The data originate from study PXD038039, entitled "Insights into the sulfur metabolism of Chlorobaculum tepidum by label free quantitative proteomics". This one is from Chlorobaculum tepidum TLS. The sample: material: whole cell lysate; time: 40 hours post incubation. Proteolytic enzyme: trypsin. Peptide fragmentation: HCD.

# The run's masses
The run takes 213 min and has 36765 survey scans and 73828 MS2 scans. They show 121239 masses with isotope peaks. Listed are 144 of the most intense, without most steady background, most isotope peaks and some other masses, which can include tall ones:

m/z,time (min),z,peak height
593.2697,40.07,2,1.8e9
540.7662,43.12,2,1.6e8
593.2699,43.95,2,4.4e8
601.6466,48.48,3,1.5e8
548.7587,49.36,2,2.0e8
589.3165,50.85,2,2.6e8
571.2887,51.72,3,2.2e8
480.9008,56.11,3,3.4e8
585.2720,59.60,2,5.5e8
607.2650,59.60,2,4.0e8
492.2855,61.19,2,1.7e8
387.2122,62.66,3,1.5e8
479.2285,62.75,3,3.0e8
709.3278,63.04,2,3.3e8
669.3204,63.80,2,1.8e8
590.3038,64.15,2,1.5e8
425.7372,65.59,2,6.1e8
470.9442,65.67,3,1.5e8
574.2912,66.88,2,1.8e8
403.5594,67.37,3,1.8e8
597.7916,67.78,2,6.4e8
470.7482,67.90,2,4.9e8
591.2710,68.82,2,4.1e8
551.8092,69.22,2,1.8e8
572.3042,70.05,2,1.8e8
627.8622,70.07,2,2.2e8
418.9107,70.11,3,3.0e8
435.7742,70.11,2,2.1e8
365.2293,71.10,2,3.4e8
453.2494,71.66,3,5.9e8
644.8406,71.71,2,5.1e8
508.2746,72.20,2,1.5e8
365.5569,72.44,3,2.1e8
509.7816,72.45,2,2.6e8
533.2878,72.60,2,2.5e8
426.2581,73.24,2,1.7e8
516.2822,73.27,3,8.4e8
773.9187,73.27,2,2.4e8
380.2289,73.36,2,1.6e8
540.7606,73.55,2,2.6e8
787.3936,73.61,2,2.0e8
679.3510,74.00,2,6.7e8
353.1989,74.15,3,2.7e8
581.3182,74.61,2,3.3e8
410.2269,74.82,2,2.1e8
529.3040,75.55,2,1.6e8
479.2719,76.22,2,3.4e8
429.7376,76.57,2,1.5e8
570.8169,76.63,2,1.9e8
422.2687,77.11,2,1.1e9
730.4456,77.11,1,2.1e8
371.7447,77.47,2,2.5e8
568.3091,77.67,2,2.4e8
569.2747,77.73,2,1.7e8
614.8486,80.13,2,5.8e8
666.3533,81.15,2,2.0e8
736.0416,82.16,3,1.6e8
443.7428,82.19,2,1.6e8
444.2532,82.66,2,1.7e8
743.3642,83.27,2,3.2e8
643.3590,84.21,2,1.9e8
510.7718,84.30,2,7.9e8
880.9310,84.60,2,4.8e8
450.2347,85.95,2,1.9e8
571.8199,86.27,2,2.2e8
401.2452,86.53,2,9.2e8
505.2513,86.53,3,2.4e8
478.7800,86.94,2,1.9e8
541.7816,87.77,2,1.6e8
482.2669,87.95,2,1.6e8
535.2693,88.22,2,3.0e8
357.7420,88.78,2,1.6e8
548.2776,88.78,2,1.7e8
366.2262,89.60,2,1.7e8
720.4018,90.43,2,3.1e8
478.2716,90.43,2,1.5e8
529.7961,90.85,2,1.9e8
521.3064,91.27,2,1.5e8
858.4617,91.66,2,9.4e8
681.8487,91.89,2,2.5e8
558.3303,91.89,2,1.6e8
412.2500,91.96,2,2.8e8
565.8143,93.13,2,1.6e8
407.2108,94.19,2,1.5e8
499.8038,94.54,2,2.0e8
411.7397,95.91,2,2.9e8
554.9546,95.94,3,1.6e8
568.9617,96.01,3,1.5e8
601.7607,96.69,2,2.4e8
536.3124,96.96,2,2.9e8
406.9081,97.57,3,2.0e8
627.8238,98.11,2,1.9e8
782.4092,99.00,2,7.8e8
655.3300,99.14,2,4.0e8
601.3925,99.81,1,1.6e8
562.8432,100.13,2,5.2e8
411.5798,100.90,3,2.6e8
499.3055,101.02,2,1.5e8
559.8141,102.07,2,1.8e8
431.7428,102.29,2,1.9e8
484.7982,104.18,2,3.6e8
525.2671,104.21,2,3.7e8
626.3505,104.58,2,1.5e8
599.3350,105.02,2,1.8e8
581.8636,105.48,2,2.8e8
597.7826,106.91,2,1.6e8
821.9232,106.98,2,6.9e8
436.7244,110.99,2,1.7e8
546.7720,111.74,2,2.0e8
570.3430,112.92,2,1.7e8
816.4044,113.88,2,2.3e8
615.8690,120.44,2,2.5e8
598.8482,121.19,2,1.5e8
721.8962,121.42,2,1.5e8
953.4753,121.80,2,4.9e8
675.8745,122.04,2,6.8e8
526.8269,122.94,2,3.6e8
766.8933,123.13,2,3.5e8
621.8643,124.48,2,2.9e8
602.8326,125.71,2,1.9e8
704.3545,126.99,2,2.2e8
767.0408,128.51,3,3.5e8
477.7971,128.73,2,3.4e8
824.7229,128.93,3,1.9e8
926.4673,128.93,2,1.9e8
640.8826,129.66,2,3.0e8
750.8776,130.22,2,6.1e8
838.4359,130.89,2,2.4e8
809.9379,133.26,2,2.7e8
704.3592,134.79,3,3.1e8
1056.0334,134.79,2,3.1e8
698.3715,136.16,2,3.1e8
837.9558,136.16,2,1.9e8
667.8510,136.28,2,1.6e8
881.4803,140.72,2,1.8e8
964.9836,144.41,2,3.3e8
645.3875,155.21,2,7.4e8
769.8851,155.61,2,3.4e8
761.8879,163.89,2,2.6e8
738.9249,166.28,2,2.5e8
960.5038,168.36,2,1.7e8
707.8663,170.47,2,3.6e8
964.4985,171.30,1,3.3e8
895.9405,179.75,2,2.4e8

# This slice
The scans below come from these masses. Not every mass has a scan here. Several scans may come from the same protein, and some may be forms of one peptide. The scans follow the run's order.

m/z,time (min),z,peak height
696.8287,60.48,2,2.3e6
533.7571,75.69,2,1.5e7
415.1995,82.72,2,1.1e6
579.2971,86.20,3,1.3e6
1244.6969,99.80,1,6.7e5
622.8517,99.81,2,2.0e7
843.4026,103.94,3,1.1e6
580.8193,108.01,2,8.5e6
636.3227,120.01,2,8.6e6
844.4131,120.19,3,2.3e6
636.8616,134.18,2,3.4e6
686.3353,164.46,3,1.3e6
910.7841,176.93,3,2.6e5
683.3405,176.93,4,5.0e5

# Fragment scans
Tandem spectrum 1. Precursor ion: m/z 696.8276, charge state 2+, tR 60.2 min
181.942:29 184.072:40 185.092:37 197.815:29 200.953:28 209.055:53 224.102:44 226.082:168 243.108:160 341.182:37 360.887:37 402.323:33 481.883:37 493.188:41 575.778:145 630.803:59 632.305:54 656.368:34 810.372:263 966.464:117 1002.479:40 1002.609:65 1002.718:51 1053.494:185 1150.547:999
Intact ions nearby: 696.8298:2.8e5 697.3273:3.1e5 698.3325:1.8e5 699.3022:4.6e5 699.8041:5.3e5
Annotation:
810.372 → y7
966.464 → y9 +GV
1053.494 → y10 +S
1150.547 → y11 +P
575.778 → y11++
243.108 → b2 +NQ
630.803 → y12-H2O++
226.082 → b2-NH3
185.092 → int(PS)
341.182 → int(PSGV)
Suggested sequence: NQPSGVNFTSGER, highly likely
Protein: Organic solvent tolerance-like N-terminal domain-containing protein (CT2096, Q8KAR0)

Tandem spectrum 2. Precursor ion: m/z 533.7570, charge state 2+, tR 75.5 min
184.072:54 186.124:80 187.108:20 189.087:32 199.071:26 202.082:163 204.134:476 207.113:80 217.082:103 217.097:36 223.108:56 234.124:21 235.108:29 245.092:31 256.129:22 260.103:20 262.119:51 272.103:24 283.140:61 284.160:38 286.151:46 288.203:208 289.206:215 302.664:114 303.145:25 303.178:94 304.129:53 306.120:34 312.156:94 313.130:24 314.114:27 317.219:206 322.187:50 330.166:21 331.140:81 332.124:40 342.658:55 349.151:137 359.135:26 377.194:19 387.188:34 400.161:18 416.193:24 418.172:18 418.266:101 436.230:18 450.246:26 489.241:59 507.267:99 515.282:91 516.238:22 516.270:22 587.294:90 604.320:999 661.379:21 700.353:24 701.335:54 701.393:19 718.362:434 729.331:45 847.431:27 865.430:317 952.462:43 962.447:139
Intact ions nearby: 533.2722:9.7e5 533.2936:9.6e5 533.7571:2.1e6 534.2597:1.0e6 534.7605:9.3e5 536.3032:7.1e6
Annotation:
322.187 → y2 +FR
450.246 → y3 +Q
507.267 → y4 +G
604.320 → y5 +P
302.664 → y5++
718.362 → y6 +N
865.430 → y7 +F
952.462 → y8 +S
202.082 → b2 +NS
349.151 → b3 +F
587.294 → y5-NH3
701.335 → y6-NH3
184.072 → b2-H2O
331.140 → b3-H2O
332.124 → b3-NH3
207.113 → int(SF-CO)
217.097 → int(SF-H2O)
234.124 → int(FN-CO)
235.108 → int(SF)
262.119 → int(FN)
283.140 → int(PGQ)
416.193 → int(FNPG)
Suggested sequence: NSFNPGQFR, almost certain
Protein: cysteine synthase (cysK, Q8KEI9)

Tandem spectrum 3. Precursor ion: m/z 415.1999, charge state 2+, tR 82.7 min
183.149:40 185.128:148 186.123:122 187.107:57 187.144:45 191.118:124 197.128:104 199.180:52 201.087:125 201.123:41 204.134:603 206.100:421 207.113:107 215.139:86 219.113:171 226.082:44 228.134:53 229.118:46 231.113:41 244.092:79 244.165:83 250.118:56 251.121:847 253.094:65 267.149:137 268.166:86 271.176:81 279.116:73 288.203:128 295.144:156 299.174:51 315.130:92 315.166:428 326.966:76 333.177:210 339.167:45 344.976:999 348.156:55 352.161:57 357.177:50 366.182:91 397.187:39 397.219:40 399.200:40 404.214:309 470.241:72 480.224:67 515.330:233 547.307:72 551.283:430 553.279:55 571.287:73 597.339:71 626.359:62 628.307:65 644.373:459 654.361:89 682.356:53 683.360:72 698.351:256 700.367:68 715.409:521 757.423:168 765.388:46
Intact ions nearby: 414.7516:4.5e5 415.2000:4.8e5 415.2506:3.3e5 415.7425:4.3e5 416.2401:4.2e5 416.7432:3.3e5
Annotation:
204.134 → y2 +GK
333.177 → y3 +E
404.214 → y4 +A
551.283 → y5 +F
698.351 → y6 +F
279.116 → b2 +MF
186.123 → y2-H2O
187.107 → y2-NH3
315.166 → y3-H2O
251.121 → a2
348.156 → int(FAE)
366.182 → int(FFA)
Suggested sequence: MFFAEGK, almost certain
Protein: Organic solvent tolerance-like N-terminal domain-containing protein (CT2096, Q8KAR0)

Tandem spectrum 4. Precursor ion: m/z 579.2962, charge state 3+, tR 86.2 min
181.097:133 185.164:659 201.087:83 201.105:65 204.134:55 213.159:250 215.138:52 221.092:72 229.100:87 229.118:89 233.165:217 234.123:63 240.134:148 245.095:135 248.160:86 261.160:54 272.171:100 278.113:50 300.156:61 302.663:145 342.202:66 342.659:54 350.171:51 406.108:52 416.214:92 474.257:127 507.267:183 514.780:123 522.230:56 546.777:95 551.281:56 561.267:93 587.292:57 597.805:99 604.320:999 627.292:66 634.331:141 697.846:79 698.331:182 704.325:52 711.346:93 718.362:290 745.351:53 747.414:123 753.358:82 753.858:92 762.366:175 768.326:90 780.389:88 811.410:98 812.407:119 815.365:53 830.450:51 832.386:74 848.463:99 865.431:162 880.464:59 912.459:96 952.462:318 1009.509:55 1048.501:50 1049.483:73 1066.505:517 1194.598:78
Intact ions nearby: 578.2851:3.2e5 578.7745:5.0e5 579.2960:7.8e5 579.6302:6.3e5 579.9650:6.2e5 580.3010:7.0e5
Relative to scan 2, this peptide measures about 669.37 Da heavier. Shared peaks include scan 2's y4, y5, y5++, y6, y7 and y8.
Annotation:
507.267 → y4
604.320 → y5 +P
302.663 → y5++
718.362 → y6 +N
865.431 → y7 +F
952.462 → y8 +S
1066.505 → y9 +N
1194.598 → y10 +K
597.805 → y10++
697.846 → y12++ +AE
762.366 → y13++ +E
213.159 → b2 +IV
342.202 → b3 +E
587.292 → y5-NH3
1048.501 → y9-H2O
1049.483 → y9-NH3
753.358 → y13-H2O++
753.858 → y13-NH3++
185.164 → a2
201.087 → int(EA)
229.118 → int(VE)
300.156 → int(VEA)
Suggested sequence: IVEAEKNSFNPGQFR, almost certain
Protein: cysteine synthase (cysK, Q8KEI9)

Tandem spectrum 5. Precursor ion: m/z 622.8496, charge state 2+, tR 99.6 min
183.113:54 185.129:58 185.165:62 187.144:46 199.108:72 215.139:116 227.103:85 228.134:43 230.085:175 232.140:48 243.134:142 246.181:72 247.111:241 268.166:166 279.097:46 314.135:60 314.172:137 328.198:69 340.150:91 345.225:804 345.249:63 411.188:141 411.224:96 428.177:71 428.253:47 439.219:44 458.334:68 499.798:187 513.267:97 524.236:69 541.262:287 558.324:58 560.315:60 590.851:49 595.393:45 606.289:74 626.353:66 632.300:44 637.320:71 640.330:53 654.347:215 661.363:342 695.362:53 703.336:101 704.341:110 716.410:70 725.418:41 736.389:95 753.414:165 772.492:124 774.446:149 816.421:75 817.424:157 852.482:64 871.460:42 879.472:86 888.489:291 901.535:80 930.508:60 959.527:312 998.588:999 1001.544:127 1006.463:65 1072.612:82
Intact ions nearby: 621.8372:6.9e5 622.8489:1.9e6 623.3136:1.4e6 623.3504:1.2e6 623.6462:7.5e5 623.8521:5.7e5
Annotation:
232.140 → y2 +GR
345.225 → y3 +I
560.315 → y5 +NT
661.363 → y6 +T
774.446 → y7 +I
888.489 → y8 +N
959.527 → y9 +A
1072.612 → y10 +I
328.198 → y3-NH3
871.460 → y8-NH3
268.166 → b3-H2O
Suggested sequence: ATIANITNTIGR, almost certain
Protein: cysteine synthase (cysK, Q8KEI9)
Probable co-eluting peptide: VM[+15.9949]PESNLIVVK/2 at m/z 622.85, with y2 246.181, b2 247.111, y3 345.249, y4 458.334, y7 772.492, y8 901.535, y9 998.588

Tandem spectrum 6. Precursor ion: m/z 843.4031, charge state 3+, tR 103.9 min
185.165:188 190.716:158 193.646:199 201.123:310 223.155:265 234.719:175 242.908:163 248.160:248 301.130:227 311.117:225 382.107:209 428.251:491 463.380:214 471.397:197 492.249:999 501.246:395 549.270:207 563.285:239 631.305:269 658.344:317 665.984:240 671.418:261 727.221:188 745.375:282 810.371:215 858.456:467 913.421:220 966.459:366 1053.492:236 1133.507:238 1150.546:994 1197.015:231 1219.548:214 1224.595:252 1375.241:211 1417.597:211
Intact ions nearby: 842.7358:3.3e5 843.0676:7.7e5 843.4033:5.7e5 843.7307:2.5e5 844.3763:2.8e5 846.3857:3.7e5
Annotation:
810.371 → y7
966.459 → y9 +GV
1053.492 → y10 +S
1150.546 → y11 +P
201.123 → b2 +SL
501.246 → b4 +YH
Suggested sequence: SLYHIYDDKNQPSGVNFTSGER as its M+1 isotope, highly likely
Protein: Organic solvent tolerance-like N-terminal domain-containing protein (CT2096, Q8KAR0)

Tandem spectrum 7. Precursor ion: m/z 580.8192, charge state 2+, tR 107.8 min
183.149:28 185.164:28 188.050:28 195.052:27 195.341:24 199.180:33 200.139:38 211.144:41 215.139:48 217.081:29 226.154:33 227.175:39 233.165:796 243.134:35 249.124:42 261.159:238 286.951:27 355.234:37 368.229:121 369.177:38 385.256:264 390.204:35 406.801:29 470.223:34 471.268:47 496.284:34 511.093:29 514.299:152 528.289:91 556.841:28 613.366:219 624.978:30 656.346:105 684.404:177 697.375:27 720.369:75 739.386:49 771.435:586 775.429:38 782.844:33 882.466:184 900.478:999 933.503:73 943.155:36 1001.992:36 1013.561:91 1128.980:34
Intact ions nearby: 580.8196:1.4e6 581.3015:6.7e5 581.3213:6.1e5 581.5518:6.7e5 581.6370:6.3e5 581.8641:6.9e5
Annotation:
385.256 → y3 +PLR
514.299 → y4 +E
613.366 → y5 +V
684.404 → y6 +A
771.435 → y7 +S
900.478 → y8 +E
1013.561 → y9 +L
261.159 → b2 +FL
390.204 → b3 +E
368.229 → y3-NH3
496.284 → y4-H2O
882.466 → y8-H2O
233.165 → a2
183.149 → int(PL-CO)
211.144 → int(PL)
215.139 → int(LE-CO)
217.081 → int(ES)
243.134 → int(LE)
Suggested sequence: FLESAVEPLR, almost certain
Protein: DUF3109 family protein (CT1194, Q8KD60)
Probable co-eluting peptide: SPEGVLVGTVM[+15.9949]QGGPAAR/3 at m/z 581.30, with b5 470.223, y5 471.268, y6 528.289, y7 656.346

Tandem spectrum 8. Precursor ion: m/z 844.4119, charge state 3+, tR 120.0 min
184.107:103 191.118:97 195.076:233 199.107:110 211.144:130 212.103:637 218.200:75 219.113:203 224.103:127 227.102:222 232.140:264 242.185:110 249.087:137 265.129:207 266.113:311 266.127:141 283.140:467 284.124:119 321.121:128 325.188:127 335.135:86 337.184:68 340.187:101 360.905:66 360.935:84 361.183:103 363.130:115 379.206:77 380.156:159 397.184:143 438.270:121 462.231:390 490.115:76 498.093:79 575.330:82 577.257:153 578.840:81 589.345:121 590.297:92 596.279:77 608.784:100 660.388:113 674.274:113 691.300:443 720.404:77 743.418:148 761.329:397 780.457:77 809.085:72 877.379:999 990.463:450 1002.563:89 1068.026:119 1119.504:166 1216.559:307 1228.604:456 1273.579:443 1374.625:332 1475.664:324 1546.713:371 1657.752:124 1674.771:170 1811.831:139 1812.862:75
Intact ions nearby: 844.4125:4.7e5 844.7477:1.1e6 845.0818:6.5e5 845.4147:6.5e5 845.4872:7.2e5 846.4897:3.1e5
Annotation:
232.140 → y2 +GR
361.183 → y3 +E
462.231 → y4 +T
577.257 → y5 +D
691.300 → y6 +N
877.379 → y7 +W
990.463 → y8 +I
1119.504 → y9 +E
1216.559 → y10 +P
608.784 → y10++
1273.579 → y11 +G
1374.625 → y12 +T
1475.664 → y13 +T
1546.713 → y14 +A
1674.771 → y15 +Q
1811.831 → y16 +H
1068.026 → y19++ +PLI
212.103 → b2 +NP
283.140 → b3 +A
397.184 → b4 +N
720.404 → b7 +PLI
674.274 → y6-NH3
1657.752 → y15-NH3
195.076 → b2-NH3
265.129 → b3-H2O
266.113 → b3-NH3
380.156 → b4-NH3
590.297 → b6-NH3
184.107 → a2
199.107 → int(PE-CO)
211.144 → int(PL)
227.102 → int(PE)
266.127 → int(HQ)
284.124 → int(GPE)
325.188 → int(NPL)
340.187 → int(PEI)
379.206 → int(IHQ)
438.270 → int(NPLI)
589.345 → int(PLIHQ)
Suggested sequence: NPANPLIHQATTGPEIWNDTEGR, almost certain
Protein: cysteine synthase (cysK, Q8KEI9)

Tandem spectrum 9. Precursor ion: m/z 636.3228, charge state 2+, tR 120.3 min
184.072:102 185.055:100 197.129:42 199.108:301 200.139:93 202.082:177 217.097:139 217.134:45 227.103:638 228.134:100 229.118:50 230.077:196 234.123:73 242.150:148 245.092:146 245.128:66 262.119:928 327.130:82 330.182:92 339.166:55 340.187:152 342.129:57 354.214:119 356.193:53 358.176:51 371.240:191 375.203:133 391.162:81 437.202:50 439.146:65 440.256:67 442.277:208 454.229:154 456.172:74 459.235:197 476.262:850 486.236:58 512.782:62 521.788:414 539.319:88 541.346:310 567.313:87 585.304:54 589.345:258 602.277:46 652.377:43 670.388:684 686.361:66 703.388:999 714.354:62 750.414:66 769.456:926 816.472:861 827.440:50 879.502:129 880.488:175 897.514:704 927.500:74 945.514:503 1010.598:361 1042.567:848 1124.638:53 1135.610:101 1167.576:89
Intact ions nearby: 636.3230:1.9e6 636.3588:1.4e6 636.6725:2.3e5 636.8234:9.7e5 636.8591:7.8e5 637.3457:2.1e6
Annotation:
476.262 → y4
589.345 → y5 +L
703.388 → y6 +N
816.472 → y7 +I
945.514 → y8 +E
1042.567 → y9 +P
521.788 → y9++
230.077 → b2 +ND
327.130 → b3 +P
456.172 → b4 +E
459.235 → y4-NH3
686.361 → y6-NH3
927.500 → y8-H2O
512.782 → y9-H2O++
439.146 → b4-NH3
202.082 → a2
199.108 → int(PE-CO)
200.139 → int(IN-CO)
227.103 → int(PE)
228.134 → int(IN)
340.187 → int(PEI)
342.129 → int(DPE)
454.229 → int(PEIN)
567.313 → int(PEINL)
Suggested sequence: NDPEINLPGFR, almost certain
Protein: Organic solvent tolerance-like N-terminal domain-containing protein (CT2096, Q8KAR0)
Probable co-eluting peptide: FNIQVEVAPVR/2 at m/z 636.36, with b2 262.119, y3 371.240, b3 375.203, y4 442.277, y5 541.346, y6 670.388, y7 769.456, y8 897.514, y9 1010.598, y10 1124.638

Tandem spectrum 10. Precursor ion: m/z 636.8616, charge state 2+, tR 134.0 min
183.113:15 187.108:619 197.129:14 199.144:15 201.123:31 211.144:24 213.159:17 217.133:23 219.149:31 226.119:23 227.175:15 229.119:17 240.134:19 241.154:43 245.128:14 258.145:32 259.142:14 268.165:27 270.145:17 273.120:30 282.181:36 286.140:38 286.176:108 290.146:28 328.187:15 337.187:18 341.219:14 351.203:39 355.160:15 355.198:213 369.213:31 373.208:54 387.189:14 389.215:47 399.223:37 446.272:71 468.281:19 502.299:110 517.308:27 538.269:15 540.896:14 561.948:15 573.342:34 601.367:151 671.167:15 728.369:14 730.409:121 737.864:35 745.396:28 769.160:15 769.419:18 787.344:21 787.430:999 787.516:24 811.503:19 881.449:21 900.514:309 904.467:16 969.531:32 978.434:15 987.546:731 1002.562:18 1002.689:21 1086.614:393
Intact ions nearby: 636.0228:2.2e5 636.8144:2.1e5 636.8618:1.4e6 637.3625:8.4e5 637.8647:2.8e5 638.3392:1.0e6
Annotation:
290.146 → y2 +DR
389.215 → y3 +V
502.299 → y4 +L
601.367 → y5 +V
730.409 → y6 +E
787.430 → y7 +G
900.514 → y8 +I
987.546 → y9 +S
1086.614 → y10 +V
187.108 → b2 +SV
286.176 → b3 +V
373.208 → b4 +S
273.120 → y2-NH3
769.419 → y7-H2O
969.531 → y9-H2O
268.165 → b3-H2O
355.198 → b4-H2O
468.281 → b5-H2O
183.113 → int(SI-H2O)
199.144 → int(VV)
201.123 → int(SI)
213.159 → int(VL)
229.119 → int(EV)
240.134 → int(SIG-H2O)
258.145 → int(SIG)
286.140 → int(GEV)
328.187 → int(LVD)
387.189 → int(SIGE)
399.223 → int(IGEV)
Suggested sequence: SVVSIGEVLVDR, almost certain
Protein: DUF3109 family protein (CT1194, Q8KD60)

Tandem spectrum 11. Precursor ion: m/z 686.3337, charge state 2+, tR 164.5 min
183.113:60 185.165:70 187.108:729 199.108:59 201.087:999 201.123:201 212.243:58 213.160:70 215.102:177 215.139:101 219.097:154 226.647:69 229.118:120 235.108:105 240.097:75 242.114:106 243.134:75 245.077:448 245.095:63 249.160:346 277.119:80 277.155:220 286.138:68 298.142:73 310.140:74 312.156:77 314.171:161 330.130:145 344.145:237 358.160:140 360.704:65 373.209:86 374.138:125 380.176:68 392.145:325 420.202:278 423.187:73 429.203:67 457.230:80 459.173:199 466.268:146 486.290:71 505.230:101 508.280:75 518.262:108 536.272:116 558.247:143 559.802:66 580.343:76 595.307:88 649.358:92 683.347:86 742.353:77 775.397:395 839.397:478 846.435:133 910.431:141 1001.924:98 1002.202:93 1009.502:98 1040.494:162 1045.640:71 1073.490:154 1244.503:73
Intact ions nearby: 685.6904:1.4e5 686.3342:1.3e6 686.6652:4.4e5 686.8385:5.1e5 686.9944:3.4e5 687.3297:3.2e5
Annotation:
219.097 → y2 +EA
277.155 → b2 +YL
536.272 → b5 +STA
649.358 → b6 +L
1040.494 → b9 +FED
201.087 → y2-H2O
314.171 → y3-H2O
429.203 → y4-H2O
518.262 → b5-H2O
249.160 → a2
508.280 → a5
358.160 → int(EDI)
373.209 → int(LSTA)
374.138 → int(FED-H2O)
392.145 → int(FED)
505.230 → int(LFED)
Suggested sequence: YLSTALFEDIEA, more likely than not
Protein: cysteine synthase (cysK, Q8KEI9), if the peptide is right
Probable co-eluting peptide: DVDEVIAEIYAPM[+15.9949]ETFAK/3 at m/z 686.33, with b2 215.102, b3 330.130, b4 459.173, y4 466.268, y5 595.307, y7 839.397, y8 910.431

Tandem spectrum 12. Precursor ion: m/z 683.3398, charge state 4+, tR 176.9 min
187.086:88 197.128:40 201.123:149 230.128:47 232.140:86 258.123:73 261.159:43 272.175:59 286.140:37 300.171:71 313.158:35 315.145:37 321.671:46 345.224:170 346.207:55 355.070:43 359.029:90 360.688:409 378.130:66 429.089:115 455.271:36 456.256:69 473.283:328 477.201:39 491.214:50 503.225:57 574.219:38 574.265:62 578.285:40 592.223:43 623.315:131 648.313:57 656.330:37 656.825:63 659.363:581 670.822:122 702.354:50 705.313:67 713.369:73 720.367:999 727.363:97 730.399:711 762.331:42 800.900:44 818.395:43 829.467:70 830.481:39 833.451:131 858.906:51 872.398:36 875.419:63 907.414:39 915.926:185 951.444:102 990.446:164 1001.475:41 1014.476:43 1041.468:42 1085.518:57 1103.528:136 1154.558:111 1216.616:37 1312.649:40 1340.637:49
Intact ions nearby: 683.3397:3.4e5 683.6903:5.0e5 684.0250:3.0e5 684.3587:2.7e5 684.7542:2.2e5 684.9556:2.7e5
Annotation:
232.140 → y2 +GR
345.224 → y3 +L
473.283 → y4 +Q
659.363 → y5 +W
730.399 → y6 +A
829.467 → y7 +V
1041.468 → b9
1154.558 → b10 +L
1340.637 → b11 +W
670.822 → b11++
727.363 → b12++ +L
800.900 → b13++ +F
915.926 → b15++ +DD
951.444 → b16++ +A
455.271 → y4-H2O
456.256 → y4-NH3
321.671 → y5-NH3++
713.369 → y6-NH3
907.414 → b15-NH3++
1312.649 → a11
230.128 → int(AW-CO)
258.123 → int(AW)
261.159 → int(LF)
272.175 → int(LW-CO)
286.140 → int(DAV)
300.171 → int(LW)
315.145 → int(WQ)
378.130 → int(FDD)
491.214 → int(LFDD)
Suggested sequence: AAFDQHKNELWLFDDAVAWQLGR, almost certain
Protein: Organic solvent tolerance-like N-terminal domain-containing protein (CT2096, Q8KAR0)
Probable co-eluting peptide: DIDTM[+15.9949]ILDGLIIPGGYGAAK/3 at m/z 683.69, with y4 346.207, b5 592.223, y7 623.315, b6 705.313, y8 720.367, b7 818.395, y9 833.451, b9 990.446, b10 1103.528, b11 1216.616

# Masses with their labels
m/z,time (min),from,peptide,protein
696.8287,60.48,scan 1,NQPSGVNFTSGER,Organic solvent tolerance-like N-terminal domain-containing protein (Q8KAR0)
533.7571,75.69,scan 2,NSFNPGQFR,cysK
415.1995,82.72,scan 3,MFFAEGK,Organic solvent tolerance-like N-terminal domain-containing protein (Q8KAR0)
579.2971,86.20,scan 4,IVEAEKNSFNPGQFR,cysK
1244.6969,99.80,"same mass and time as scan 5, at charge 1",ATIANITNTIGR,cysK
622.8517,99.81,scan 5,ATIANITNTIGR,cysK
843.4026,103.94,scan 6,SLYHIYDDKNQPSGVNFTSGER as its M+1 isotope,Organic solvent tolerance-like N-terminal domain-containing protein (Q8KAR0)
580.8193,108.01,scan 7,FLESAVEPLR,DUF3109 family protein (Q8KD60)
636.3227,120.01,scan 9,NDPEINLPGFR,Organic solvent tolerance-like N-terminal domain-containing protein (Q8KAR0)
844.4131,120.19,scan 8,NPANPLIHQATTGPEIWNDTEGR,cysK
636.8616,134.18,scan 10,SVVSIGEVLVDR,DUF3109 family protein (Q8KD60)
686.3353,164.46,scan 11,YLSTALFEDIEA (uncertain),"cysK, if the peptide is right"
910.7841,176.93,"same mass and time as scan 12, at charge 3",AAFDQHKNELWLFDDAVAWQLGR,Organic solvent tolerance-like N-terminal domain-containing protein (Q8KAR0)
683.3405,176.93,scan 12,AAFDQHKNELWLFDDAVAWQLGR,Organic solvent tolerance-like N-terminal domain-containing protein (Q8KAR0)

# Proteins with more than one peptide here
- Scans 1, 3, 6, 9 and 12: 5 peptides of Organic solvent tolerance-like N-terminal domain-containing protein (CT2096, Q8KAR0). These scans cover residues 140-162, 235-256, 259-265 and 286-296 of its 307 residues.
- Scans 2, 4, 5 and 8: 4 peptides of cysteine synthase (cysK, Q8KEI9). These scans cover residues 2-13 and 132-169 of its 310 residues. Scan 11 may belong here too.
- Scans 7 and 10: 2 peptides of DUF3109 family protein (CT1194, Q8KD60). These scans cover residues 5-16 and 51-60 of its 190 residues.